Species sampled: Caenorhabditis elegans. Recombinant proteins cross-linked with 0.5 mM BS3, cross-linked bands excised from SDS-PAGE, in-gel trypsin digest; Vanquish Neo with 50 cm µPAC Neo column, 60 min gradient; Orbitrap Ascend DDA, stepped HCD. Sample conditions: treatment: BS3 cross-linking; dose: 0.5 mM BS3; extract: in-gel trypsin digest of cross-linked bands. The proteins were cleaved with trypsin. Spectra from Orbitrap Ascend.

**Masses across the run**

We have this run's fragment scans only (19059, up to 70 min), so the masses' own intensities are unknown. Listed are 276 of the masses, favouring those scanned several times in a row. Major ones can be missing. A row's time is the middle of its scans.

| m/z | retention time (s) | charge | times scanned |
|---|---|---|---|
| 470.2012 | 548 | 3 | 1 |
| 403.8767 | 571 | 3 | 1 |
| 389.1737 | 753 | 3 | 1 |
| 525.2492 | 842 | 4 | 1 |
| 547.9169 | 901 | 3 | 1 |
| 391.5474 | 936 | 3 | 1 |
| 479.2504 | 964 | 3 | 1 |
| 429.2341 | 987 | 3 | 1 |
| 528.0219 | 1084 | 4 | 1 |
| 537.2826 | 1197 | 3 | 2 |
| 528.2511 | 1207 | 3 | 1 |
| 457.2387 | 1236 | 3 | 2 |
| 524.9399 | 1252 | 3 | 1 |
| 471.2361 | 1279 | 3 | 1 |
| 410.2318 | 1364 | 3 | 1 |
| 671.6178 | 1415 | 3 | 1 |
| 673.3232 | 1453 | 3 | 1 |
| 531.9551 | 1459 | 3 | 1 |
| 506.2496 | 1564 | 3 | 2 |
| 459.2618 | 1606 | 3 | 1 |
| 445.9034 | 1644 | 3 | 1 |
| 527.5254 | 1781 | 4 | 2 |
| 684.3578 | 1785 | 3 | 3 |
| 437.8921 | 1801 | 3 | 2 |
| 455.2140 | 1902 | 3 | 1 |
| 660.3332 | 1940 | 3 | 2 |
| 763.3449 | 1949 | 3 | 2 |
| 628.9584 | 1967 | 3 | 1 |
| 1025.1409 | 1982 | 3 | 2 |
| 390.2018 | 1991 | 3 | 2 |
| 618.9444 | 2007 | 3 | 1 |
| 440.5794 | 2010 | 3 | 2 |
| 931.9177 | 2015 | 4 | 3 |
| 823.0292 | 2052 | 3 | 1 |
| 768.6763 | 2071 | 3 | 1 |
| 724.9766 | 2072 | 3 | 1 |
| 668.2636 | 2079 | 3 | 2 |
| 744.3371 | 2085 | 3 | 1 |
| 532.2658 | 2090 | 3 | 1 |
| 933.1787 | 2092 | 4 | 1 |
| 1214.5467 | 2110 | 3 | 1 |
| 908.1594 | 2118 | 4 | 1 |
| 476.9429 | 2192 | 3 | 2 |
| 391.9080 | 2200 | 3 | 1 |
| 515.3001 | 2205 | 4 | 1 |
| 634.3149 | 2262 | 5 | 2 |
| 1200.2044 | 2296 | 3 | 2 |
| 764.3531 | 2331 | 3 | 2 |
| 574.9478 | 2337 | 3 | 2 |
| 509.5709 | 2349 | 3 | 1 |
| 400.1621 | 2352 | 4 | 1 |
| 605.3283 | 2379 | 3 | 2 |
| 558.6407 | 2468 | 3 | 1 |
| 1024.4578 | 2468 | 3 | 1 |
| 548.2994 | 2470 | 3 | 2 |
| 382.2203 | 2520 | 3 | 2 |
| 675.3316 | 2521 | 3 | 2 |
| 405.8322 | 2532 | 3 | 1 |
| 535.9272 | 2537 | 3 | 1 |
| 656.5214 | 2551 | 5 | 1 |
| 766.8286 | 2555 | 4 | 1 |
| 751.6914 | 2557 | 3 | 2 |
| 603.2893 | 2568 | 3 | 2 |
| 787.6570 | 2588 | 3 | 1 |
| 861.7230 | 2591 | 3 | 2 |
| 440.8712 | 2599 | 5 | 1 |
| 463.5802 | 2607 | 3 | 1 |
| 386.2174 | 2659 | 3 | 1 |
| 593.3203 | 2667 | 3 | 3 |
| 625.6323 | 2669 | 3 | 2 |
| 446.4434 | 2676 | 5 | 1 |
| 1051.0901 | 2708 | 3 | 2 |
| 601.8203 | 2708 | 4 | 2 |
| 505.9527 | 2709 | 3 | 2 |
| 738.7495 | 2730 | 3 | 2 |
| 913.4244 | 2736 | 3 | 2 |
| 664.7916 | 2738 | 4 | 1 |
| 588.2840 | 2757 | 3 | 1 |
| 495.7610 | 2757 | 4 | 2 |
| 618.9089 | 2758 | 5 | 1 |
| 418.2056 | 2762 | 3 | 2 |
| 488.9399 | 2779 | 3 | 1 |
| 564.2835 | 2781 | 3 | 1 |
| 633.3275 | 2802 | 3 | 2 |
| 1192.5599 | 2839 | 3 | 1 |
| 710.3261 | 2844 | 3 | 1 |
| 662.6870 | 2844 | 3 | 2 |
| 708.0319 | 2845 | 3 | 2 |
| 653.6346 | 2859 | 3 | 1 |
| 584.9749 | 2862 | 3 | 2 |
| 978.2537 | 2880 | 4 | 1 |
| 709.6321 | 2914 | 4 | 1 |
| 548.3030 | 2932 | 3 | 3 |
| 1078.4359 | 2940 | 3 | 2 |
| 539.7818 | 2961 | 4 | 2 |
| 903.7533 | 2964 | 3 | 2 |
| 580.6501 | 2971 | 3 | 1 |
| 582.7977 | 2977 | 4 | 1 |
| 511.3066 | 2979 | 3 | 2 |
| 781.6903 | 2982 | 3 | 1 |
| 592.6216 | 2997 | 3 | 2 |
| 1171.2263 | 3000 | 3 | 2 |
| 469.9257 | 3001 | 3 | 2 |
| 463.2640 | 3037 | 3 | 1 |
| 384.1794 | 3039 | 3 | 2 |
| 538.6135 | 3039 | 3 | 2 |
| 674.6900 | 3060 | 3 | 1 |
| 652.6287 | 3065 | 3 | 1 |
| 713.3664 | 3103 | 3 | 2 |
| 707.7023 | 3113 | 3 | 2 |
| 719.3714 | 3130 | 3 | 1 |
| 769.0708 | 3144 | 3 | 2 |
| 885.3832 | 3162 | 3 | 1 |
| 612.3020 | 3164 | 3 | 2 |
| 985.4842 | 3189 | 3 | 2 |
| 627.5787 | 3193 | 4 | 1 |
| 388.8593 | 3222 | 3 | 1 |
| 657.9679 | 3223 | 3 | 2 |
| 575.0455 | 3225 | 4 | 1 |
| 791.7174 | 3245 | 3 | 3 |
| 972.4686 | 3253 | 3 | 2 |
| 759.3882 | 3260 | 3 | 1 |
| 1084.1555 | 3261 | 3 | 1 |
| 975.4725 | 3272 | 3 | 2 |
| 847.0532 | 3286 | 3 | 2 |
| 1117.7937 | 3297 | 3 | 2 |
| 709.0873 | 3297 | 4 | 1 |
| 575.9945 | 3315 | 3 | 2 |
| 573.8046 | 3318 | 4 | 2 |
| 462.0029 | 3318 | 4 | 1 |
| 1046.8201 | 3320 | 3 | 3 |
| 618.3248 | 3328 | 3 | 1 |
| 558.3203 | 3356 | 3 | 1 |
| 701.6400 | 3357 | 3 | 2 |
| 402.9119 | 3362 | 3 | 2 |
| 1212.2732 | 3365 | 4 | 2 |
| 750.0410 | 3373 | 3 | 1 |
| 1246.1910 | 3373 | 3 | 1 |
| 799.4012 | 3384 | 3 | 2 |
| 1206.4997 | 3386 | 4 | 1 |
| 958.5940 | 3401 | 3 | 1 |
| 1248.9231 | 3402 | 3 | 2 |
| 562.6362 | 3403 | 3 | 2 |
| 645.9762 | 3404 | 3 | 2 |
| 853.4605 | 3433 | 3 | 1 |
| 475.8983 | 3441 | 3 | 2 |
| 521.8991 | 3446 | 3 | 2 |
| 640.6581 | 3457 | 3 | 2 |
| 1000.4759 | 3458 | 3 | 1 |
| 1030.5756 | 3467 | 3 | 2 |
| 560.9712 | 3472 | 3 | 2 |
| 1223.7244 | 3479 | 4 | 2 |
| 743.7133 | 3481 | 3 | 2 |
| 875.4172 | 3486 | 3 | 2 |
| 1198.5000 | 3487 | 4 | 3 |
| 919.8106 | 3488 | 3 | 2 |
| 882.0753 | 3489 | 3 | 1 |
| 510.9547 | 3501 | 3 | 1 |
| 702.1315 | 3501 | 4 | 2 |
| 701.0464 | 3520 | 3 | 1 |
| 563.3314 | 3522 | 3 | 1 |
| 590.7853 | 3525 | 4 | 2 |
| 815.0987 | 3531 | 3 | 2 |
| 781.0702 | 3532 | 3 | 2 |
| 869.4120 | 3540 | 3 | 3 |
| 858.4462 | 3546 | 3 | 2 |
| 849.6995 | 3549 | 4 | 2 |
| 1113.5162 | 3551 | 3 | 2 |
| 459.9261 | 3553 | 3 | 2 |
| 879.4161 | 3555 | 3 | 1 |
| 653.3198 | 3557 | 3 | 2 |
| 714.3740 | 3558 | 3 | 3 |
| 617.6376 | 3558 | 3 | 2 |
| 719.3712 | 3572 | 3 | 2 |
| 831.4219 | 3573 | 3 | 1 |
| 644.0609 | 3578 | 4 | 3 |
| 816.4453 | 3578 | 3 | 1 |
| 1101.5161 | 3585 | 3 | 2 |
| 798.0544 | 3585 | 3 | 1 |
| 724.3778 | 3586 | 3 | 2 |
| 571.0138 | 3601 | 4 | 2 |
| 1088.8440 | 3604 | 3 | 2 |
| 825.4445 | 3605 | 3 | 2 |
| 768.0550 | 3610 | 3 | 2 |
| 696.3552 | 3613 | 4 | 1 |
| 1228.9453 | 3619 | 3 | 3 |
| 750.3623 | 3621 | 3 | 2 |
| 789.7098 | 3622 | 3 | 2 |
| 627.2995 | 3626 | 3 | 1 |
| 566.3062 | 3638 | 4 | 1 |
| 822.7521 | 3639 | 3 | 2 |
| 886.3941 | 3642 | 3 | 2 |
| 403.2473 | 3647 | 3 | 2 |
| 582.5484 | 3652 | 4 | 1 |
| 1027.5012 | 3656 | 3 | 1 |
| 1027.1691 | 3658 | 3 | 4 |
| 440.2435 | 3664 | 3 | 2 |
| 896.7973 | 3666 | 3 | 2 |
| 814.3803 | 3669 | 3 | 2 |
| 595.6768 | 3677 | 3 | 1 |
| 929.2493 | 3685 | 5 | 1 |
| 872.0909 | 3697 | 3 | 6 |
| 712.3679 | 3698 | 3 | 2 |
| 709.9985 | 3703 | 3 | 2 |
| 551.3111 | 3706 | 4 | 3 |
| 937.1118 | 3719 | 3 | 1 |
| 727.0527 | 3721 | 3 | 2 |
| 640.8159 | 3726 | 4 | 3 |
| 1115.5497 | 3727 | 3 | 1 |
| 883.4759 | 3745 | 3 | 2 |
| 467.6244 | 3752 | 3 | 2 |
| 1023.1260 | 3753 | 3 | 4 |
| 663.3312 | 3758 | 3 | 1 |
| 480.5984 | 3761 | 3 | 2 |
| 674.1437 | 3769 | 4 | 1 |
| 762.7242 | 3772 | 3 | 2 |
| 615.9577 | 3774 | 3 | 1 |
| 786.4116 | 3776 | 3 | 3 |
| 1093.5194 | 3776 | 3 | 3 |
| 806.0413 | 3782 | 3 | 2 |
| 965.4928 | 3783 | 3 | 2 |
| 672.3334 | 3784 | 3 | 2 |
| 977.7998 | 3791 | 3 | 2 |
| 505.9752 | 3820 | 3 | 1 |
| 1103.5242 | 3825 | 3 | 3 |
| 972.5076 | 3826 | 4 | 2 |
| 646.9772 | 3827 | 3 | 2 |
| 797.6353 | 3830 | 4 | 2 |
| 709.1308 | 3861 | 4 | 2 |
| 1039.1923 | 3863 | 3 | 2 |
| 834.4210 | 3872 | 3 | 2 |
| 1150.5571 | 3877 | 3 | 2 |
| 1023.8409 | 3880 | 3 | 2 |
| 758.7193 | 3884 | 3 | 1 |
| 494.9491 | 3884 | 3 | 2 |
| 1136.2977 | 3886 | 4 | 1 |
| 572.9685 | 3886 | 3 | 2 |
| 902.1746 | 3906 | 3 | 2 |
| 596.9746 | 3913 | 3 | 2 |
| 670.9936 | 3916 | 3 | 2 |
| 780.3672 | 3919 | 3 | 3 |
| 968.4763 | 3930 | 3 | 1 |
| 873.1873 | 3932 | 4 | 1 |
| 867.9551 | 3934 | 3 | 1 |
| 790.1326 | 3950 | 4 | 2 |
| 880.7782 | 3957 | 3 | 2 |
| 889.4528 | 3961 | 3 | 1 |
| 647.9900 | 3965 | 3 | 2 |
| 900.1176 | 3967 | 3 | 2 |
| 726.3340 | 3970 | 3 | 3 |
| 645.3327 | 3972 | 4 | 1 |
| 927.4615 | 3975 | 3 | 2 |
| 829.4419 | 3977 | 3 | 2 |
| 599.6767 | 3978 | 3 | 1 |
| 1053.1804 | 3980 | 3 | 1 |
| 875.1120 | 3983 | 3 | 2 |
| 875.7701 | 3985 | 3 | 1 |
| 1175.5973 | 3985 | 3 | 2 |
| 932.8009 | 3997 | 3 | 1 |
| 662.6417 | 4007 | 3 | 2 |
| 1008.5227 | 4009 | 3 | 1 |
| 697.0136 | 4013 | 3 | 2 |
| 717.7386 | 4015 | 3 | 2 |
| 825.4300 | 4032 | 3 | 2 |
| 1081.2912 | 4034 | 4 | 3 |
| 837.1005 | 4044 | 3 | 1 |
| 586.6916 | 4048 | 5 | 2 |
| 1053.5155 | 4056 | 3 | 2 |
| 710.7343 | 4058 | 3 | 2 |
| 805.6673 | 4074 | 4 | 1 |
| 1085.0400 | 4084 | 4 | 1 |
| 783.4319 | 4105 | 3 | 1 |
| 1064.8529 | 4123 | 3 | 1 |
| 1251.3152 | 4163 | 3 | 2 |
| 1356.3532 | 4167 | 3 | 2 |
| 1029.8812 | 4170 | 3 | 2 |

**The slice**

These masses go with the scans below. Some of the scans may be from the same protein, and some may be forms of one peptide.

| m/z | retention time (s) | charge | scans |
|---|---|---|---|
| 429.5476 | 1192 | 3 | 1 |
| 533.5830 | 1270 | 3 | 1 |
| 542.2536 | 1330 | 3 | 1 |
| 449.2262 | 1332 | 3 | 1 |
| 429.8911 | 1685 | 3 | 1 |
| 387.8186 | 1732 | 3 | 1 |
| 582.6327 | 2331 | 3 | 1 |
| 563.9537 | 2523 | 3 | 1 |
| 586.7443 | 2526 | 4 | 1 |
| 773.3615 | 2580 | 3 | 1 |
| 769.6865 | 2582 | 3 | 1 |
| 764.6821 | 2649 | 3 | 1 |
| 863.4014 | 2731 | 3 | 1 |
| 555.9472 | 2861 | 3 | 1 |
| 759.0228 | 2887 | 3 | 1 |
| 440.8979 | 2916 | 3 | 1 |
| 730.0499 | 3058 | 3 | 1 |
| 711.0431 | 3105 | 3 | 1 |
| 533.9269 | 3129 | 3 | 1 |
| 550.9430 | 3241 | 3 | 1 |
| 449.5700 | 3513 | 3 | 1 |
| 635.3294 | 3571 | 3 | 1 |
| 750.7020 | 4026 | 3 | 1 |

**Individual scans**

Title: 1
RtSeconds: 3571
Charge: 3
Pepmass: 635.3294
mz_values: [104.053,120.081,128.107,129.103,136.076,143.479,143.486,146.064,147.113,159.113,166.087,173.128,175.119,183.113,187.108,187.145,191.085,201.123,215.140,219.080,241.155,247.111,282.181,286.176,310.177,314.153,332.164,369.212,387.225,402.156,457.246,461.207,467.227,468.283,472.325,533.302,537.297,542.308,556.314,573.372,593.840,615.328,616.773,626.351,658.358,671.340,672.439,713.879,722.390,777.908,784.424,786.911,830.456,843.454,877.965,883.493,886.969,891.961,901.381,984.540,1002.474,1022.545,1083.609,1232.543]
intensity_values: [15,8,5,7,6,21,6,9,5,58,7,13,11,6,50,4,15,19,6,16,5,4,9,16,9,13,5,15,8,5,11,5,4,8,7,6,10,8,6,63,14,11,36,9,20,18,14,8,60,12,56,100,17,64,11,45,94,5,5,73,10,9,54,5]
ID: no confident match

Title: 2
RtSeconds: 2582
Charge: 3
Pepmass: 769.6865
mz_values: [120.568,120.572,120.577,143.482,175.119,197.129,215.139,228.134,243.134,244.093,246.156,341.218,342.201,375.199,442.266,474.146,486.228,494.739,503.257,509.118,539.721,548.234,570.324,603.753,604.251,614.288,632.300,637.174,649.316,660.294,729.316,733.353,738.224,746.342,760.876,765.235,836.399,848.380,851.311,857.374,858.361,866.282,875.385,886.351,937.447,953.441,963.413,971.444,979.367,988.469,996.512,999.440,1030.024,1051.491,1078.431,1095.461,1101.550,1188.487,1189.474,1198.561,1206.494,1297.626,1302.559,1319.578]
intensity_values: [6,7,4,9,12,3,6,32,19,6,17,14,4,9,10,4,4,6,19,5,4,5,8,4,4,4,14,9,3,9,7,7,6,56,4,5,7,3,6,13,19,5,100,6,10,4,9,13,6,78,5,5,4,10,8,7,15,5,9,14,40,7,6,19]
ID: VQLTQM[Dioxidation]DDDQLLENEQEAR 0.90
From: Condensin complex subunit 1 (dpy-28, Q9U2M1)
Assignments: {"175.119": "y1", "197.129": "int. LT-H2O", "215.139": "int. LT", "228.134": "b2", "243.134": "int. LE", "244.093": "int. DQ", "246.156": "y2", "341.218": "b3", "375.199": "y3", "442.266": "b4", "474.146": "int. DDDQ", "486.228": "y4-NH3", "494.739": "y8^2", "503.257": "y4", "509.118": "int. M[Dioxidation]DDD", "570.324": "b5", "614.288": "y5-H2O", "632.300": "y5", "729.316": "y6-NH3", "733.353": "b6", "746.342": "y6", "848.380": "b7", "857.374": "y7-H2O", "858.361": "y7-NH3", "875.385": "y7", "963.413": "b8", "971.444": "y8-NH3", "988.469": "y8", "1078.431": "b9", "1101.550": "y9", "1188.487": "b10-H2O", "1189.474": "b10-NH3", "1206.494": "b10", "1302.559": "b11-NH3", "1319.578": "b11"}

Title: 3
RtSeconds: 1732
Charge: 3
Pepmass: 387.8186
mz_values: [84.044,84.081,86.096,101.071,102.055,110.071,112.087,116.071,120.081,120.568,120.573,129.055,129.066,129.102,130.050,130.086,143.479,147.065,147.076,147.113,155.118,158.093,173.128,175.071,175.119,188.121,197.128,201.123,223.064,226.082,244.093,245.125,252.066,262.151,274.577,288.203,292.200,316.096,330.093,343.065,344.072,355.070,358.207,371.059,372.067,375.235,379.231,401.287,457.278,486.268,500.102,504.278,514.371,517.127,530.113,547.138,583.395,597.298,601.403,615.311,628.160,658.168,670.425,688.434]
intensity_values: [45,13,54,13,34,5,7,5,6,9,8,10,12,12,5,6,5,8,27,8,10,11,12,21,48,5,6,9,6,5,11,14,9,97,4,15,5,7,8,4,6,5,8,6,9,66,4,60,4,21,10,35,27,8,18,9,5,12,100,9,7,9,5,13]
ID: M[Oxidation]SIEQELSR with an iron(III) ion in place of three protons (+52.911 Da) (unlocalised) 0.90
From: Condensin complex subunit 1 (dpy-28, Q9U2M1)
Assignments: {"84.044": "imm E-H2O", "86.096": "imm L/I", "101.071": "imm Q", "102.055": "imm E", "112.087": "imm R-NH3", "158.093": "y1-NH3", "175.119": "y1", "188.121": "y3^2", "245.125": "y2-NH3", "262.151": "y2", "358.207": "y3-NH3", "375.235": "y3", "486.268": "y4-H2O", "504.278": "y4", "530.113": "b4", "615.311": "y5-NH3", "658.168": "b5"}

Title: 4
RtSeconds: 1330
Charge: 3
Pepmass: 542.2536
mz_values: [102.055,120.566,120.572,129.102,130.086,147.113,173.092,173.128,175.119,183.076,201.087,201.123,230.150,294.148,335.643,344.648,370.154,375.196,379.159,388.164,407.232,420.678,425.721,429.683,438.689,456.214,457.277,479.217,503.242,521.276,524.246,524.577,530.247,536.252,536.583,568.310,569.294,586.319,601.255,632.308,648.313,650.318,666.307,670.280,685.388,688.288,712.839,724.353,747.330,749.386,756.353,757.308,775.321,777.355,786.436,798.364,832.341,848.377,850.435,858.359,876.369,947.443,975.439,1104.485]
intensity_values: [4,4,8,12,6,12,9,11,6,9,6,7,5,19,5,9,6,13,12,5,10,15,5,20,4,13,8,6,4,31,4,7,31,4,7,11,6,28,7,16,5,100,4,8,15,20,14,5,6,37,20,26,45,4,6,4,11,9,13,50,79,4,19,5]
ID: [Acetyl]-ASERDSSTVENLM[Oxidation]K 0.80
From: Condensin complex subunit 1 (dpy-28, Q9U2M1), if the peptide is right
Assignments: {"102.055": "imm E", "129.102": "y1-H2O", "130.086": "y1-NH3", "147.113": "y1", "173.092": "a2", "173.128": "int. TV-CO", "183.076": "b2-H2O", "201.087": "b2", "201.123": "int. TV", "230.150": "y2-CH4SO", "294.148": "y2", "335.643": "b6-H2O^2", "344.648": "b6^2", "375.196": "y6^2", "379.159": "b7-H2O^2", "388.164": "b7^2", "407.232": "y3", "425.721": "y7^2", "429.683": "b8-H2O^2", "438.689": "b8^2", "457.277": "y4-CH4SO", "479.217": "b9-H2O^2", "521.276": "y4", "536.252": "parent-H2O^3", "536.583": "parent-NH3^3", "586.319": "y5-CH4SO", "601.255": "b5", "632.308": "y5-H2O", "648.313": "y11^2", "650.318": "y5", "666.307": "b12^2", "670.280": "b6-H2O", "685.388": "y6-CH4SO", "688.288": "b6", "712.839": "y12^2", "724.353": "y13-CH4SO^2", "747.330": "a7", "749.386": "y6", "756.353": "y13^2", "757.308": "b7-H2O", "775.321": "b7", "786.436": "y7-CH4SO", "848.377": "a8", "850.435": "y7", "858.359": "b8-H2O", "876.369": "b8", "947.443": "a9", "975.439": "b9", "1104.485": "b10"}

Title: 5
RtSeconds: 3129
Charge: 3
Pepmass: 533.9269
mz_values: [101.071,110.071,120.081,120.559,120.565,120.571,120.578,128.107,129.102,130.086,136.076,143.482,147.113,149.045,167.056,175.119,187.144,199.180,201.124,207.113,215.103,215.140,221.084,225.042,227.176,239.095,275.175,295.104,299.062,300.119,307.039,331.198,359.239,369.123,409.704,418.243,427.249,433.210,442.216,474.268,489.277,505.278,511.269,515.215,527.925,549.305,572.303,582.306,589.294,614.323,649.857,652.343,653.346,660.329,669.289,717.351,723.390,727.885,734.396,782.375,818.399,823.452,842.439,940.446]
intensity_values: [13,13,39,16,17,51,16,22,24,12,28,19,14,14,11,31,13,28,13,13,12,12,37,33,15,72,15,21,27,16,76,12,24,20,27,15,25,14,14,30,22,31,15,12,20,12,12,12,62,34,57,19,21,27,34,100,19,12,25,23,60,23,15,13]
ID: C[Trioxidation]KLFEITGADDAIR 0.80
From: Condensin complex subunit 1 (dpy-28, Q9U2M1), if the peptide is right
Assignments: {"120.081": "imm F", "175.119": "y1", "359.239": "y3", "409.704": "y8^2", "433.210": "b7-H2O^2", "442.216": "b7^2", "474.268": "y4", "527.925": "parent-H2O^3", "589.294": "y5", "660.329": "y6", "669.289": "b5", "717.351": "y7", "782.375": "b6", "818.399": "y8", "940.446": "b8"}

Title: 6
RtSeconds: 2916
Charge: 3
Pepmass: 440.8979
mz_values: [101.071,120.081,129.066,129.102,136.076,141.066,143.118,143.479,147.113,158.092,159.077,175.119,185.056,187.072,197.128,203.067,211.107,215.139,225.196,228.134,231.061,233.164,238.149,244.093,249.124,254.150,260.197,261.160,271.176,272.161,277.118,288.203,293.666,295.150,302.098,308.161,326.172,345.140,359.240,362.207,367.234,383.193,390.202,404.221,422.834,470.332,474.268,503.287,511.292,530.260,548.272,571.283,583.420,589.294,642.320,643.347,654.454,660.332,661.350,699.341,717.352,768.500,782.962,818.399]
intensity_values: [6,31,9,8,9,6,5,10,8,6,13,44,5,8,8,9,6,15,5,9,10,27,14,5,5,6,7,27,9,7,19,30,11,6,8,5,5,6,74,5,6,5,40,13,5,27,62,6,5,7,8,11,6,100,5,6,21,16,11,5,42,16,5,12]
ID: LFEITGADDAIR 0.99
From: Condensin complex subunit 1 (dpy-28, Q9U2M1)
Assignments: {"101.071": "int. GA-CO", "120.081": "imm F", "129.066": "int. GA", "141.066": "int. TG-H2O", "158.092": "y1-NH3", "159.077": "int. TG", "175.119": "y1", "187.072": "int. AD", "197.128": "int. IT-H2O", "203.067": "int. DD-CO", "215.139": "int. IT", "231.061": "int. DD", "233.164": "a2", "244.093": "int. GAD", "249.124": "int. FE-CO", "254.150": "int. ITG-H2O", "261.160": "b2", "271.176": "y2-NH3", "272.161": "int. ITG", "277.118": "int. FE", "288.203": "y2", "295.150": "y5^2", "302.098": "int. ADD", "345.140": "int. TGAD", "359.240": "y3", "362.207": "a3", "390.202": "b3", "474.268": "y4", "503.287": "b4", "571.283": "y5-H2O", "589.294": "y5", "642.320": "y6-H2O", "643.347": "b6-H2O", "660.332": "y6", "661.350": "b6", "699.341": "y7-H2O", "717.352": "y7", "818.399": "y8"}

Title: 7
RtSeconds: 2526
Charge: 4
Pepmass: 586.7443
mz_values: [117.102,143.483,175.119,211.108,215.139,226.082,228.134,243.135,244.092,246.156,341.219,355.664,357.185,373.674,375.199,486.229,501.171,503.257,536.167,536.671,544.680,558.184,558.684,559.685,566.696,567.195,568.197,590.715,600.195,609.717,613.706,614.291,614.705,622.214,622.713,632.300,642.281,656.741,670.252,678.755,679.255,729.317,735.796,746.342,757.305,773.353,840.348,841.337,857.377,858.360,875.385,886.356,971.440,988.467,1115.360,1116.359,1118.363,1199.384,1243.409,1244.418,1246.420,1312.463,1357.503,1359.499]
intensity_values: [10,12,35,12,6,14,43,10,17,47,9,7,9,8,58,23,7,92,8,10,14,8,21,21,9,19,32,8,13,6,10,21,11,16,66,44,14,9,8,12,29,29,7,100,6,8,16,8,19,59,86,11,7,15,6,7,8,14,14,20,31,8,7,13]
Relative to scan 2, this peptide measures about 36.91 Da heavier. Recurring here: that scan's y1, y2, y3, y4, y5, y6, y7 and y8. Moved by the same mass: that scan's b9 to 1115.360, b10 to 1243.409.
ID: VQLTQM[Oxidation]DDDQLLENEQEAR and an iron(III) ion in place of three protons (+52.911 Da), position not fixed by the fragments 0.90
From: Condensin complex subunit 1 (dpy-28, Q9U2M1)
Assignments: {"175.119": "y1", "211.108": "b2-NH3", "215.139": "int. LT", "226.082": "int. EN-H2O", "228.134": "b2", "243.135": "int. LE", "244.092": "int. EN", "246.156": "y2", "341.219": "b3", "357.185": "y3-H2O", "373.674": "y6^2", "375.199": "y3", "486.229": "y4-NH3", "503.257": "y4", "614.291": "y5-H2O", "632.300": "y5", "729.317": "y6-NH3", "746.342": "y6", "857.377": "y7-H2O", "858.360": "y7-NH3", "875.385": "y7", "971.440": "y8-NH3", "988.467": "y8", "1115.360": "b9", "1116.359": "b9 isotope", "1243.409": "b10", "1244.418": "b10 isotope"}

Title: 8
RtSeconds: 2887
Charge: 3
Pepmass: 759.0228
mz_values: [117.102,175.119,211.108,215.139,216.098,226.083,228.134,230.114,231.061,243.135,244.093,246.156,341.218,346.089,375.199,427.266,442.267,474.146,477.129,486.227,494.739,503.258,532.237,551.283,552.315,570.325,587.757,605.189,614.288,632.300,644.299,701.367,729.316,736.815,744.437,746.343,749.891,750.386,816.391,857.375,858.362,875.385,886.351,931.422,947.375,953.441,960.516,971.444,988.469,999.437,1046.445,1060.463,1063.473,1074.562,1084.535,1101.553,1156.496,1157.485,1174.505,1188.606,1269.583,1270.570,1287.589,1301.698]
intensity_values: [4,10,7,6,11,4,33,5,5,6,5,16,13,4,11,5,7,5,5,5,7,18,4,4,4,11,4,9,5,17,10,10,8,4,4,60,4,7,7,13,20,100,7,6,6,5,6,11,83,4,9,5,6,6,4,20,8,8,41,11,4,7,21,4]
Against scan 2, this peptide measures about 31.99 Da lighter. The peaks in common include that scan's y3, y4, y5, y6, y7, y8, y8^2 and y9. Shifted by that mass: scan 2's b6 to 701.367, b7 to 816.391, b8 to 931.422, b9 to 1046.445, b10 to 1174.505.
ID: VQLTQMDDDQLLENEQEAR 0.99
From: Condensin complex subunit 1 (dpy-28, Q9U2M1)
Assignments: {"175.119": "y1", "211.108": "b2-NH3", "215.139": "int. LT", "216.098": "int. DQ-CO", "228.134": "b2", "230.114": "int. TQ", "231.061": "int. DD", "243.135": "int. LE", "244.093": "int. DQ", "246.156": "y2", "341.218": "b3", "346.089": "int. DDD", "375.199": "y3", "442.267": "b4", "474.146": "int. DDDQ", "477.129": "int. MDDD", "486.227": "y4-NH3", "494.739": "y8^2", "503.258": "y4", "551.283": "y9^2", "552.315": "b5-H2O", "570.325": "b5", "614.288": "y5-H2O", "632.300": "y5", "701.367": "b6", "729.316": "y6-NH3", "746.343": "y6", "816.391": "b7", "857.375": "y7-H2O", "858.362": "y7-NH3", "875.385": "y7", "931.422": "b8", "971.444": "y8-NH3", "988.469": "y8", "1046.445": "b9", "1084.535": "y9-NH3", "1101.553": "y9", "1156.496": "b10-H2O", "1157.485": "b10-NH3", "1174.505": "b10", "1269.583": "b11-H2O", "1270.570": "b11-NH3", "1287.589": "b11"}

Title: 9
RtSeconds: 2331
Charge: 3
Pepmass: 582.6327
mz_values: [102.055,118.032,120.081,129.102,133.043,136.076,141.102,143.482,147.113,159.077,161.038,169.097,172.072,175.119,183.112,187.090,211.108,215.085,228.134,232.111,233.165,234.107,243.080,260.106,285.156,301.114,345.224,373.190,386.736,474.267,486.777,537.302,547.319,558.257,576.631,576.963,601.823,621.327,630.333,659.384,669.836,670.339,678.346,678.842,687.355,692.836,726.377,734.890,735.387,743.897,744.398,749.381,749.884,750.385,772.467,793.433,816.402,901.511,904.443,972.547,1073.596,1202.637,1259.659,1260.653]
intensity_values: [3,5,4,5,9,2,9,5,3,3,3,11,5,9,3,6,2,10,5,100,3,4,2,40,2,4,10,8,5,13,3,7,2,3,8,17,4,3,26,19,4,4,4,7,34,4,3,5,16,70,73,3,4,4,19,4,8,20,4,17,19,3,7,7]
ID: C[Carbamidomethyl]VLNGETAEIK[Carbamidomethyl]EGIR 0.90
From: Condensin complex subunit 1 (dpy-28, Q9U2M1)
Assignments: {"102.055": "imm E", "133.043": "a1", "172.072": "int. NG", "175.119": "y1", "228.134": "int. LN", "232.111": "a2", "260.106": "b2", "285.156": "int. LNG", "301.114": "int. NGE", "345.224": "y3", "373.190": "b3", "386.736": "y6^2", "474.267": "y4", "486.777": "y8^2", "537.302": "y9^2", "576.631": "parent-H2O^3", "576.963": "parent-NH3^3", "601.823": "y10^2", "621.327": "y11-H2O^2", "630.333": "y11^2", "659.384": "y5", "678.346": "y12-H2O^2", "678.842": "y12-NH3^2", "687.355": "y12^2", "734.890": "y13-H2O^2", "735.387": "y13-NH3^2", "743.897": "y13^2", "744.398": "y13^2 isotope", "772.467": "y6", "793.433": "y14^2", "901.511": "y7", "972.547": "y8", "1073.596": "y9", "1202.637": "y10", "1259.659": "y11", "1260.653": "y11 isotope"}

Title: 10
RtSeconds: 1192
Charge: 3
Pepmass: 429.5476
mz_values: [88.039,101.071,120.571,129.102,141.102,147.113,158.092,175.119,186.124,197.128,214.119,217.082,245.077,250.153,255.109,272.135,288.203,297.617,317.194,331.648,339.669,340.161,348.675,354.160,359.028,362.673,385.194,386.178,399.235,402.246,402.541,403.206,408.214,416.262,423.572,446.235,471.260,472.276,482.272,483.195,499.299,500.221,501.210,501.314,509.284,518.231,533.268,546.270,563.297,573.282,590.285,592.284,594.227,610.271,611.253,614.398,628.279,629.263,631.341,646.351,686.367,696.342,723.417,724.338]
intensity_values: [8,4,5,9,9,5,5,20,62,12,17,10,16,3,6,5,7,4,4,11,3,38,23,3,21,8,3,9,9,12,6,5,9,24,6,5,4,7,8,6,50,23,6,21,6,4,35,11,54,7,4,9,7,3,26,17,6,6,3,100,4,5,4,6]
ID: DRNNQ[Ammonia-loss]IM[Oxidation]QLR 0.65; alternatively DRNN[Ammonia-loss]QIM[Oxidation]QLR 0.10
The doubt is over which residue is modified.
From: Condensin complex subunit 1 (dpy-28, Q9U2M1), if the peptide is right
Assignments (first sequence): {"88.039": "a1", "101.071": "imm Q", "158.092": "y1-NH3", "175.119": "y1", "255.109": "b2-NH3", "272.135": "b2", "288.203": "y2", "297.617": "b5-NH3^2", "354.160": "b6-NH3^2", "362.673": "b6^2", "385.194": "int. RNN", "386.178": "b3", "399.235": "y3-NH3", "408.214": "parent-CH4SO^3", "416.262": "y3", "483.195": "b4-NH3", "499.299": "y4-CH4SO", "500.221": "b4", "546.270": "y4-NH3", "563.297": "y4", "594.227": "b5-NH3", "611.253": "b5", "696.342": "a6", "723.417": "y6-CH4SO", "724.338": "b6"}

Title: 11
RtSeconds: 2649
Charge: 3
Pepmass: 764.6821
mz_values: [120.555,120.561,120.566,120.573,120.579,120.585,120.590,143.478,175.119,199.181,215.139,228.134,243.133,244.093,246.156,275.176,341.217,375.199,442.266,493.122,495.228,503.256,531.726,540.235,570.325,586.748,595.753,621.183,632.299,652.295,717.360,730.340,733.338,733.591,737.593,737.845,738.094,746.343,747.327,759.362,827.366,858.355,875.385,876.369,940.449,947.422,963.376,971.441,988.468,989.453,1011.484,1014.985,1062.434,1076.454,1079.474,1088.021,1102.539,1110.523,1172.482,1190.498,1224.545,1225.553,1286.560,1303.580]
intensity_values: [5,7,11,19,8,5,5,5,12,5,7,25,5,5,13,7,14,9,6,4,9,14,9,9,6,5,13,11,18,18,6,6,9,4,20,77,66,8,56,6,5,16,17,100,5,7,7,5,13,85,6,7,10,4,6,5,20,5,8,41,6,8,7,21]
Compared with scan 8, the neutral mass is about 16.98 Da heavier. The peaks in common include scan 8's b3, b4, b5, y1, y2, y3, y4 and y5.
ID: VQLTQM[Oxidation]DDDQLLEN[Deamidated]EQEAR 0.99
From: Condensin complex subunit 1 (dpy-28, Q9U2M1)
Assignments: {"175.119": "y1", "215.139": "int. LT", "228.134": "b2", "243.133": "int. LE", "244.093": "int. DQ", "246.156": "y2", "341.217": "b3", "375.199": "y3", "442.266": "b4", "493.122": "int. M[Oxidation]DDD", "495.228": "y8^2", "503.256": "y4", "570.325": "b5", "632.299": "y5", "717.360": "b6", "747.327": "y6", "858.355": "y7-H2O", "876.369": "y7", "947.422": "b8", "971.441": "y8-H2O", "989.453": "y8", "1062.434": "b9", "1102.539": "y9", "1172.482": "b10-H2O", "1190.498": "b10", "1286.560": "b11-NH3", "1303.580": "b11"}

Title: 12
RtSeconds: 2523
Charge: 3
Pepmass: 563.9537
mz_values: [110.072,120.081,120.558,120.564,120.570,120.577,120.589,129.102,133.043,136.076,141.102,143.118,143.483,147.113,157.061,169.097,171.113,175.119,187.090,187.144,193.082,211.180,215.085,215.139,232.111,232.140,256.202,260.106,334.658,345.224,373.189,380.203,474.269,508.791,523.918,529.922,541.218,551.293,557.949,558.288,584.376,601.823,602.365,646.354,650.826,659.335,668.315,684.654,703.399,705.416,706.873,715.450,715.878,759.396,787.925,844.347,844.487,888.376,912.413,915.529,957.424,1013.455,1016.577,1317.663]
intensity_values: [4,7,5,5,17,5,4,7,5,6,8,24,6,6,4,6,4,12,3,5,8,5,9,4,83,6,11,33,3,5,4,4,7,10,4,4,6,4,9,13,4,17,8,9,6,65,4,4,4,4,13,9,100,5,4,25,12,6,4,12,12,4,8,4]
Against scan 9, the neutral mass is about 56.04 Da lighter. The peaks in common include that scan's b2, b3, y1, y3 and y4. Moved by the same mass, divided by the ion's charge: scan 9's y12^2 to 659.335, y13^2 to 715.878.
ID: C[Carbamidomethyl]VLN[Deamidated]GETAEIKEGIR 0.99
From: Condensin complex subunit 1 (dpy-28, Q9U2M1)
Assignments: {"133.043": "a1", "143.118": "int. GI-CO", "171.113": "int. GI", "175.119": "y1", "232.111": "a2", "260.106": "b2", "345.224": "y3", "373.189": "b3", "474.269": "y4", "508.791": "y9^2", "557.949": "parent-H2O^3", "558.288": "parent-H2O^3 isotope", "601.823": "y11^2", "602.365": "y5", "650.826": "y12-NH3^2", "659.335": "y12^2", "706.873": "y13-H2O^2", "715.450": "y6", "715.878": "y13^2", "844.487": "y7", "915.529": "y8", "1016.577": "y9", "1317.663": "y12"}

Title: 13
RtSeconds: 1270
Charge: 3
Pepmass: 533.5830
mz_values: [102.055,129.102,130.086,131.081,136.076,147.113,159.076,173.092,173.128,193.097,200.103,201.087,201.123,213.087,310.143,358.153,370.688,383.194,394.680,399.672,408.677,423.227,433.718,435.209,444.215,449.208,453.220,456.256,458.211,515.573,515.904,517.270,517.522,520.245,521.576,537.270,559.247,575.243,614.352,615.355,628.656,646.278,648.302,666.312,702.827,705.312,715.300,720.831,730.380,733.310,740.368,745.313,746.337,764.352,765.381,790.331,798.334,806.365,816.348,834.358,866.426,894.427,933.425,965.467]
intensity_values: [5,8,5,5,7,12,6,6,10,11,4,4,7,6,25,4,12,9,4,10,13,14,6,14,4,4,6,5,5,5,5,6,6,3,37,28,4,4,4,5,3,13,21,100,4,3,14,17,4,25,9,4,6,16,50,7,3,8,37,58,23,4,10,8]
ID: ASERDSSTVENLM[Dioxidation]K 0.90
From: Condensin complex subunit 1 (dpy-28, Q9U2M1)
Assignments: {"102.055": "imm E", "129.102": "y1-H2O", "130.086": "y1-NH3", "131.081": "a2", "147.113": "y1", "159.076": "b2", "173.128": "int. TV-CO", "201.123": "int. TV", "310.143": "y2", "358.153": "b7-H2O^2", "383.194": "y6^2", "408.677": "b8-H2O^2", "423.227": "y3", "433.718": "y7^2", "444.215": "b4", "458.211": "b9-H2O^2", "520.245": "y4-NH3", "537.270": "y4", "559.247": "b5", "646.278": "b6", "648.302": "y5-H2O", "666.312": "y5", "705.312": "a7", "715.300": "b7-H2O", "720.831": "y12^2", "733.310": "b7", "764.352": "y13^2", "765.381": "y6", "806.365": "a8", "816.348": "b8-H2O", "834.358": "b8", "866.426": "y7", "933.425": "b9"}

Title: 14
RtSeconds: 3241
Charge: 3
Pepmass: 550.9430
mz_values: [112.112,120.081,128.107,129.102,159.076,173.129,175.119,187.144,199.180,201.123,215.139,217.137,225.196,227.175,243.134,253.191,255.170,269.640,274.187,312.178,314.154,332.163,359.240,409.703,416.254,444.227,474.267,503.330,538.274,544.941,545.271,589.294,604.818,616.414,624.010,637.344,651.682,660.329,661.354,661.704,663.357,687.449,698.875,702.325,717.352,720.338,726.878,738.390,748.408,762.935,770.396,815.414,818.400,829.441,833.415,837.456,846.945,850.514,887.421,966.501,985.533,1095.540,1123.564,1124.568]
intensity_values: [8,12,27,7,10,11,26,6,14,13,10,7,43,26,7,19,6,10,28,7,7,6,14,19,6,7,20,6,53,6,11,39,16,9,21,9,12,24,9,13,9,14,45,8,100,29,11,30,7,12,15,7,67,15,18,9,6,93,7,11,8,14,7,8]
Against scan 6, the neutral mass is about 330.14 Da heavier. Shared peaks include that scan's y1, y3, y4, y5, y6, y7 and y8. Moved by the same mass: scan 6's b3 to 720.338 (b5 here), b4 to 833.415 (b6 here).
ID: [Acetyl]-C[Carbamidomethyl]KLFEITGADDAIR 0.65; alternatively C[Carbamidomethyl]K[Acetyl]LFEITGADDAIR 0.20
The doubt is over which residue is modified.
From: Condensin complex subunit 1 (dpy-28, Q9U2M1)
Assignments (first sequence): {"120.081": "imm F", "175.119": "y1", "359.240": "y3", "409.703": "y8^2", "444.227": "b3", "474.267": "y4", "544.941": "parent-H2O^3", "545.271": "parent-NH3^3", "589.294": "y5", "660.329": "y6", "702.325": "b5-H2O", "717.352": "y7", "720.338": "b5", "815.414": "b6-H2O", "818.400": "y8", "833.415": "b6"}

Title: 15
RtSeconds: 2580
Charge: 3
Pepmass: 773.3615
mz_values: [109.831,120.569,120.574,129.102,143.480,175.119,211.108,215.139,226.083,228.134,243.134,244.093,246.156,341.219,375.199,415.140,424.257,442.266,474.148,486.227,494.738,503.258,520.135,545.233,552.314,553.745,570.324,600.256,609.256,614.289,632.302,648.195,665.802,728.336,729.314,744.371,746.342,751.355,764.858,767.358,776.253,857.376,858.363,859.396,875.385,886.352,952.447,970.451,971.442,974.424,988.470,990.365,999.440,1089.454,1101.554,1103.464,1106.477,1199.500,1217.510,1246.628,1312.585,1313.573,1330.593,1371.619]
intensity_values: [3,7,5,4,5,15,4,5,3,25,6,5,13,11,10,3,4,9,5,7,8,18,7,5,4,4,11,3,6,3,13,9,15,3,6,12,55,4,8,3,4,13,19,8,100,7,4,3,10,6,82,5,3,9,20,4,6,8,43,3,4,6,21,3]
ID: no confident match

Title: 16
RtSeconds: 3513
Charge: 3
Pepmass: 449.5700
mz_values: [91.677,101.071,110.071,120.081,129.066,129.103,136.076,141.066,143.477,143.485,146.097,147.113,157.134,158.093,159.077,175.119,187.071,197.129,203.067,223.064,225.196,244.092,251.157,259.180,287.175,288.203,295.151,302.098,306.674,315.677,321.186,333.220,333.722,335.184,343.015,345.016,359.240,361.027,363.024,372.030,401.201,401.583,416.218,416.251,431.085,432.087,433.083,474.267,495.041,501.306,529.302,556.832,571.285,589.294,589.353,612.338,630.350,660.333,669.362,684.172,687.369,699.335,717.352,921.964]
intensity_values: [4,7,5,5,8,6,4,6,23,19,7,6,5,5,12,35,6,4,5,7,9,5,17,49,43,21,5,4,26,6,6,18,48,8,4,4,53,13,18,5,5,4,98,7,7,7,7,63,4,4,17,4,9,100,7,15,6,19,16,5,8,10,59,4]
Relative to scan 6, this peptide measures about 26.02 Da heavier. Shared peaks include scan 6's y1, y2, y3, y4, y5, y5^2, y6 and y7. Shifted by that mass: that scan's b2 to 287.175, b3 to 416.218, b4 to 529.302, b6 to 687.369.
ID: [Delta:H(2)C(2)]-LFEITGADDAIR 0.85
From: Condensin complex subunit 1 (dpy-28, Q9U2M1)
Assignments: {"101.071": "int. GA-CO", "120.081": "imm F", "129.066": "int. GA", "141.066": "int. TG-H2O", "158.093": "y1-NH3", "159.077": "int. TG", "175.119": "y1", "187.071": "int. AD", "244.092": "int. GAD", "259.180": "a2", "287.175": "b2", "288.203": "y2", "295.151": "y5^2", "302.098": "int. ADD", "359.240": "y3", "401.201": "int. EITG", "416.218": "b3", "474.267": "y4", "501.306": "a4", "529.302": "b4", "571.285": "y5-H2O", "589.294": "y5", "612.338": "b5-H2O", "630.350": "b5", "660.333": "y6", "669.362": "b6-H2O", "687.369": "b6", "699.335": "y7-H2O", "717.352": "y7"}

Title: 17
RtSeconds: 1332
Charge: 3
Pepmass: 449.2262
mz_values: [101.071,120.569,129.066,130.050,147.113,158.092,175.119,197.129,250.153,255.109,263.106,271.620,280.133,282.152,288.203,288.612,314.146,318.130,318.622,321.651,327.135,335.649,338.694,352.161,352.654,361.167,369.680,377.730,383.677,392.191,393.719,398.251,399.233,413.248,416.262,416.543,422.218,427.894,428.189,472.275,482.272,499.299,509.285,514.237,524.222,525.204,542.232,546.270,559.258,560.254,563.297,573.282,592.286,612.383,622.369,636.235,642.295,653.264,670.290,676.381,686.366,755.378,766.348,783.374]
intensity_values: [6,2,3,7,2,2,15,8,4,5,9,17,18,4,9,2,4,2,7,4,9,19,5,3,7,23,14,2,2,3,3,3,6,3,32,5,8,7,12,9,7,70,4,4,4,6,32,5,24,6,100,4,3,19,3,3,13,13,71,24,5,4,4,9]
ID: [Acetyl]-DRNNQIM[Oxidation]QLR 0.85
From: Condensin complex subunit 1 (dpy-28, Q9U2M1)
Assignments: {"101.071": "imm Q", "130.050": "a1", "158.092": "y1-NH3", "175.119": "y1", "250.153": "y4-CH4SO^2", "263.106": "b4-NH3^2", "271.620": "b4^2", "282.152": "y4^2", "288.203": "y2", "314.146": "b2", "327.135": "b5-NH3^2", "335.649": "b5^2", "338.694": "y5^2", "383.677": "b6-NH3^2", "392.191": "b6^2", "398.251": "y3-H2O", "399.233": "y3-NH3", "416.262": "y3", "427.894": "parent-CH4SO^3", "428.189": "b3", "499.299": "y4-CH4SO", "514.237": "a4", "524.222": "b4-H2O", "525.204": "b4-NH3", "542.232": "b4", "546.270": "y4-NH3", "563.297": "y4", "612.383": "y5-CH4SO", "642.295": "a5", "653.264": "b5-NH3", "670.290": "b5", "676.381": "y5", "755.378": "a6", "766.348": "b6-NH3", "783.374": "b6"}

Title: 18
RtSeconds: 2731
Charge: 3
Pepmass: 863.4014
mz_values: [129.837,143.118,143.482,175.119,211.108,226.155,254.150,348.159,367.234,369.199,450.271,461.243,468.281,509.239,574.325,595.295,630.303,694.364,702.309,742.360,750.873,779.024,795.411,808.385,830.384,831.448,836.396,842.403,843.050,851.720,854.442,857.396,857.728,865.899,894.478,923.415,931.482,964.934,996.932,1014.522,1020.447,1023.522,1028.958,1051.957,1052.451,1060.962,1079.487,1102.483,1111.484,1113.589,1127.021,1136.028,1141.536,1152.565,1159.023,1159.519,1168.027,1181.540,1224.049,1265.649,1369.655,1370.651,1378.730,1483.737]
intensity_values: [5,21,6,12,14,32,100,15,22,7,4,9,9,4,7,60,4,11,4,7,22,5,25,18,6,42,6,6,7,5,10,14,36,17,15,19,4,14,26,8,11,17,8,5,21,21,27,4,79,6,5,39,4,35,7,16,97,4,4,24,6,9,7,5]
ID: [Delta:H(2)C(2)]-VQLTQM[Oxidation]DDDQLLENEQEARDR 0.80
From: Condensin complex subunit 1 (dpy-28, Q9U2M1), if the peptide is right
Assignments: {"175.119": "y1", "226.155": "a2", "254.150": "b2", "367.234": "b3", "450.271": "b4-H2O", "468.281": "b4", "509.239": "y8^2", "630.303": "y10^2", "742.360": "y12-NH3^2", "750.873": "y12^2", "779.024": "y19^3", "808.385": "y13^2", "857.396": "parent-H2O^3", "857.728": "parent-NH3^3", "865.899": "y14^2", "923.415": "y15^2", "964.934": "y16-CH4SO^2", "996.932": "y16^2", "1028.958": "y17-CH4SO^2", "1051.957": "y17-H2O^2", "1052.451": "y17-NH3^2", "1060.962": "y17^2", "1079.487": "y18-CH4SO^2", "1102.483": "y18-H2O^2", "1111.484": "y18^2", "1136.028": "y19-CH4SO^2", "1159.023": "y19-H2O^2", "1159.519": "y19-NH3^2", "1168.027": "y19^2"}

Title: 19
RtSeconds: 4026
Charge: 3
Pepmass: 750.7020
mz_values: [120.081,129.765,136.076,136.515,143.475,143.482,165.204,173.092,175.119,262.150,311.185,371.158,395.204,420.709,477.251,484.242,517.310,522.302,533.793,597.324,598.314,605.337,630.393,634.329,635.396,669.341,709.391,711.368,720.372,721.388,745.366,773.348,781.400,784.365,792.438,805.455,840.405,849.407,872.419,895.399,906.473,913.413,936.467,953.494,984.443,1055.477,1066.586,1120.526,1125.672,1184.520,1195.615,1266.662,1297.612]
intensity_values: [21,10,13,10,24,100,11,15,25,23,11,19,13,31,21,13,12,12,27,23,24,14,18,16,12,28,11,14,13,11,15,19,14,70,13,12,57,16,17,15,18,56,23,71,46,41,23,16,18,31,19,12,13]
ID: PSADILNELIEAAEDM[Oxidation]FISR 0.99
From: Condensin complex subunit 1 (dpy-28, Q9U2M1)
Assignments: {"120.081": "imm F", "175.119": "y1", "262.150": "y2", "371.158": "b4", "484.242": "b5", "522.302": "y4", "597.324": "b6", "605.337": "y5-CH4SO", "669.341": "y5", "711.368": "b7", "720.372": "y6-CH4SO", "784.365": "y6", "840.405": "b8", "849.407": "y7-CH4SO", "895.399": "y7-H2O", "913.413": "y7", "936.467": "b9-NH3", "953.494": "b9", "984.443": "y8", "1055.477": "y9", "1066.586": "b10", "1120.526": "y10-CH4SO", "1184.520": "y10", "1195.615": "b11", "1266.662": "b12", "1297.612": "y11"}

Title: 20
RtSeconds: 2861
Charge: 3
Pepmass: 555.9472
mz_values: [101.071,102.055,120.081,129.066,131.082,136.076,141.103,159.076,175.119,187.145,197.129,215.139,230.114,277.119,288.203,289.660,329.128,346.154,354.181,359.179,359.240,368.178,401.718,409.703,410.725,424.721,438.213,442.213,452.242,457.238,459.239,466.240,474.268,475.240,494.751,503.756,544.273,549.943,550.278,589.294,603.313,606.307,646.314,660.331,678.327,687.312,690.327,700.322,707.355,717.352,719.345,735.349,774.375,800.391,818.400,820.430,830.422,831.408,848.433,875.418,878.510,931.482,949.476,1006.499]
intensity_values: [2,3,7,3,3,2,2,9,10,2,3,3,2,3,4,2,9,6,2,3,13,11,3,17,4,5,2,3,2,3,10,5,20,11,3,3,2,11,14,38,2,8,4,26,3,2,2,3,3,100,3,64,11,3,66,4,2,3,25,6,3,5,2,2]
ID: C[Carbamidomethyl]K[Carbamidomethyl]LFEITGADDAIR 0.45; alternatively [Carbamidomethyl]-C[Carbamidomethyl]KLFEITGADDAIR 0.30
The doubt is over which residue is modified.
From: Condensin complex subunit 1 (dpy-28, Q9U2M1), if the peptide is right
Assignments (first sequence): {"101.071": "int. GA-CO", "102.055": "imm E", "120.081": "imm F", "129.066": "int. GA", "131.082": "int. TG-CO", "159.076": "int. TG", "175.119": "y1", "187.145": "int. IT-CO", "197.129": "int. IT-H2O", "215.139": "int. IT", "230.114": "int. TGA", "277.119": "int. FE", "288.203": "y2", "329.128": "b2-NH3", "346.154": "b2", "359.179": "y7^2", "359.240": "y3", "368.178": "b5^2", "409.703": "y8^2", "424.721": "b6^2", "442.213": "b3-NH3", "457.238": "y4-NH3", "459.239": "b3", "466.240": "y9^2", "474.268": "y4", "475.240": "b7^2", "494.751": "b8-H2O^2", "503.756": "b8^2", "549.943": "parent-H2O^3", "550.278": "parent-H2O^3 isotope", "589.294": "y5", "606.307": "b4", "660.331": "y6", "700.322": "y7-NH3", "707.355": "a5", "717.352": "y7", "735.349": "b5", "800.391": "y8-H2O", "818.400": "y8", "830.422": "b6-H2O", "831.408": "b6-NH3", "848.433": "b6", "931.482": "y9", "949.476": "b7", "1006.499": "b8"}

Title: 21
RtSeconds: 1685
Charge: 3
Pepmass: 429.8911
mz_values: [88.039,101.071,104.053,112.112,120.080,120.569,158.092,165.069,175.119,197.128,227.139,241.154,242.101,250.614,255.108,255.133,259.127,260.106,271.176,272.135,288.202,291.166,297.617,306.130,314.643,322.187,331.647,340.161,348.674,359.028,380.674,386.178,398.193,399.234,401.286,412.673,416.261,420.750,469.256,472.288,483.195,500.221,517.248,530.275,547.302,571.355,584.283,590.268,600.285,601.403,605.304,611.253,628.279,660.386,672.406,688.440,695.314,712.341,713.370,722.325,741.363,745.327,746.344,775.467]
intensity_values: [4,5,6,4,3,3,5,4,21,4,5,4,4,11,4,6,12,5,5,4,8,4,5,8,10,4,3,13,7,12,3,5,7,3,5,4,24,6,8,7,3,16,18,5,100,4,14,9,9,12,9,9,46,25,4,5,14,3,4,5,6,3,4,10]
Compared with scan 17, this peptide measures about 58.01 Da lighter. Shared peaks include that scan's y1, y2 and y3.
ID: DRNNQIMQLR 0.99
From: Condensin complex subunit 1 (dpy-28, Q9U2M1)
Assignments: {"88.039": "a1", "101.071": "imm Q", "104.053": "imm M", "158.092": "y1-NH3", "175.119": "y1", "242.101": "b4-NH3^2", "250.614": "b4^2", "255.108": "b2-NH3", "260.106": "int. MQ", "271.176": "y2-NH3", "272.135": "b2", "288.202": "y2", "306.130": "b5-NH3^2", "314.643": "b5^2", "322.187": "y5-NH3^2", "386.178": "b3", "399.234": "y3-NH3", "416.261": "y3", "483.195": "b4-NH3", "500.221": "b4", "530.275": "y4-NH3", "547.302": "y4", "600.285": "a5", "611.253": "b5-NH3", "628.279": "b5", "660.386": "y5", "713.370": "a6", "741.363": "b6"}

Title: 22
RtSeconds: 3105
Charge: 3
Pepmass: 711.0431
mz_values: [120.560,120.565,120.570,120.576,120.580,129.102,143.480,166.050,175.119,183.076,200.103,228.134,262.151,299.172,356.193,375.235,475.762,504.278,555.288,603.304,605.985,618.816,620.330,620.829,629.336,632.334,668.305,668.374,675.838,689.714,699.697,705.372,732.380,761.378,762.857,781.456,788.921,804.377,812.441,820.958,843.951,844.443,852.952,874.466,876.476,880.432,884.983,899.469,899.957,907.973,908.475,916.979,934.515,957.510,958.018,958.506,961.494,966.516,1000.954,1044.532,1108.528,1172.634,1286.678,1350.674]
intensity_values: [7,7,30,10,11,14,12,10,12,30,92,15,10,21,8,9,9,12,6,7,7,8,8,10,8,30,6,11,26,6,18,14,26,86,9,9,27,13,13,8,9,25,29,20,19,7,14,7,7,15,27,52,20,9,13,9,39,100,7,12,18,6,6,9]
Compared with scan 3, the neutral mass is about 969.67 Da heavier. Recurring here: scan 3's y1, y2, y3 and y4.
ID: AQVQQLINKM[Oxidation]SIEQELSR 0.99
From: Condensin complex subunit 1 (dpy-28, Q9U2M1)
Assignments: {"175.119": "y1", "183.076": "b2-NH3", "200.103": "b2", "228.134": "int. QV", "262.151": "y2", "299.172": "b3", "356.193": "int. QVQ", "375.235": "y3", "504.278": "y4", "555.288": "b5", "618.816": "y10^2", "620.330": "b11-H2O^2", "620.829": "b11-H2O^2 isotope", "629.336": "b11^2", "632.334": "y5", "668.374": "b6", "675.838": "y11^2", "689.714": "parent-CH4SO^3", "705.372": "parent-NH3^3", "732.380": "y12^2", "761.378": "y6", "781.456": "b7", "788.921": "y13^2", "843.951": "y14-H2O^2", "844.443": "y14-NH3^2", "852.952": "y14^2", "874.466": "y7", "884.983": "y15-CH4SO^2", "907.973": "y15-H2O^2", "908.475": "y15-NH3^2", "916.979": "y15^2", "934.515": "y16-CH4SO^2", "957.510": "y16-H2O^2", "958.018": "y16-H2O^2 isotope", "961.494": "y8", "966.516": "y16^2", "1044.532": "y9-CH4SO", "1108.528": "y9", "1172.634": "y10-CH4SO", "1286.678": "y11-CH4SO", "1350.674": "y11"}

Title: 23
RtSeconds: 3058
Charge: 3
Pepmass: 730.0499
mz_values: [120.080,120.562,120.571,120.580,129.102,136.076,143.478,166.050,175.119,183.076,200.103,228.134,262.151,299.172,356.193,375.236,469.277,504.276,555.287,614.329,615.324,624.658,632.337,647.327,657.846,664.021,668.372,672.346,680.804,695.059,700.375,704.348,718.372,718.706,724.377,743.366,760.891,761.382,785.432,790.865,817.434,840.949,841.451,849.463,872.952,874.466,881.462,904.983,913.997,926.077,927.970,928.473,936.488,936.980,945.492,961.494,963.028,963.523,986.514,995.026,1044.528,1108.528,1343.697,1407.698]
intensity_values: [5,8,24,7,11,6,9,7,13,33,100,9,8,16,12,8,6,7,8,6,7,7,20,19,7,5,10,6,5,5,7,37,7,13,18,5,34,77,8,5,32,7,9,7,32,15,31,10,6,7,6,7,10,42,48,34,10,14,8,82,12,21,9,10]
Compared with scan 22, the neutral mass is about 57.02 Da heavier. Shared peaks include scan 22's y2, y3, y4, y5, y6, y7, y8 and y9. Moved by the same mass, divided by the ion's charge: that scan's b11^2 to 657.846, y10^2 to 647.327, y11 to 1407.698, y11^2 to 704.348, y12^2 to 760.891.
ID: AQVQQLINK[Carbamidomethyl]M[Oxidation]SIEQELSR 0.90
From: Condensin complex subunit 1 (dpy-28, Q9U2M1)
Assignments: {"175.119": "y1", "183.076": "b2-NH3", "200.103": "b2", "228.134": "int. QV", "262.151": "y2", "299.172": "b3", "356.193": "int. QVQ", "375.236": "y3", "469.277": "int. VQQL", "504.276": "y4", "555.287": "b5", "614.329": "b10^2", "615.324": "y10-CH4SO^2", "632.337": "y5", "647.327": "y10^2", "657.846": "b11^2", "668.372": "b6", "672.346": "y11-CH4SO^2", "704.348": "y11^2", "724.377": "parent-NH3^3", "743.366": "y6-H2O", "760.891": "y12^2", "761.382": "y6", "785.432": "y13-CH4SO^2", "817.434": "y13^2", "849.463": "y14-CH4SO^2", "872.952": "y14-NH3^2", "874.466": "y7", "881.462": "y14^2", "936.488": "y15-H2O^2", "936.980": "y15-NH3^2", "945.492": "y15^2", "961.494": "y8", "963.028": "y16-CH4SO^2", "963.523": "y16-CH4SO^2 isotope", "986.514": "y16-NH3^2", "995.026": "y16^2", "1044.528": "y9-CH4SO", "1108.528": "y9", "1343.697": "y11-CH4SO", "1407.698": "y11"}

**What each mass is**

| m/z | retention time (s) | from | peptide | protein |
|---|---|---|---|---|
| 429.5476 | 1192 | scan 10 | DRNNQ[Ammonia-loss]IM[Oxidation]QLR (uncertain) | dpy-28, if the peptide is right |
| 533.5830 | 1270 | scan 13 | ASERDSSTVENLM[Dioxidation]K | dpy-28 |
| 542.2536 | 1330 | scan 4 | [Acetyl]-ASERDSSTVENLM[Oxidation]K (uncertain) | dpy-28, if the peptide is right |
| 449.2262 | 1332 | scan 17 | [Acetyl]-DRNNQIM[Oxidation]QLR | dpy-28 |
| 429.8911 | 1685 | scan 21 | DRNNQIMQLR | dpy-28 |
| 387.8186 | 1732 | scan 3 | M[Oxidation]SIEQELSR, carrying an iron(III) ion in place of three protons (+52.911 Da) at an undetermined site | dpy-28 |
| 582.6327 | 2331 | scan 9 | C[Carbamidomethyl]VLNGETAEIK[Carbamidomethyl]EGIR | dpy-28 |
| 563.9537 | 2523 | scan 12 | C[Carbamidomethyl]VLN[Deamidated]GETAEIKEGIR | dpy-28 |
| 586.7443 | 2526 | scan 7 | VQLTQM[Oxidation]DDDQLLENEQEAR + an iron(III) ion in place of three protons (+52.911 Da) (site open) | dpy-28 |
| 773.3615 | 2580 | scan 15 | unknown | - |
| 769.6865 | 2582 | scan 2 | VQLTQM[Dioxidation]DDDQLLENEQEAR | dpy-28 |
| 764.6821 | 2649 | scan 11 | VQLTQM[Oxidation]DDDQLLEN[Deamidated]EQEAR | dpy-28 |
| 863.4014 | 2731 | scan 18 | [Delta:H(2)C(2)]-VQLTQM[Oxidation]DDDQLLENEQEARDR (uncertain) | dpy-28, if the peptide is right |
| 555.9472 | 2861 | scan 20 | C[Carbamidomethyl]K[Carbamidomethyl]LFEITGADDAIR (only a guess) | dpy-28, if the peptide is right |
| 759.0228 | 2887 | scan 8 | VQLTQMDDDQLLENEQEAR | dpy-28 |
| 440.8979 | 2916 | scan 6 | LFEITGADDAIR | dpy-28 |
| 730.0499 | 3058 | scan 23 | AQVQQLINK[Carbamidomethyl]M[Oxidation]SIEQELSR | dpy-28 |
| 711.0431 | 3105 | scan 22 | AQVQQLINKM[Oxidation]SIEQELSR | dpy-28 |
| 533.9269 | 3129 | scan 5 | C[Trioxidation]KLFEITGADDAIR (uncertain) | dpy-28, if the peptide is right |
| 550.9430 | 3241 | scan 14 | [Acetyl]-C[Carbamidomethyl]KLFEITGADDAIR (site uncertain) | dpy-28 |
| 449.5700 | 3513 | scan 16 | [Delta:H(2)C(2)]-LFEITGADDAIR | dpy-28 |
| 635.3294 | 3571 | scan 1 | unknown | - |
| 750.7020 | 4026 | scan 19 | PSADILNELIEAAEDM[Oxidation]FISR | dpy-28 |

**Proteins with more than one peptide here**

- Scans 2, 3, 6, 7, 8, 9, 11, 12, 13, 14, 16, 17, 19, 21, 22 and 23: 9 peptides of Condensin complex subunit 1 (dpy-28, Q9U2M1). These scans cover residues 653-699, 707-721, 726-739, 748-767 and 774-787 of its 1499 residues. Scans 4, 5, 10, 18 and 20 may belong here too.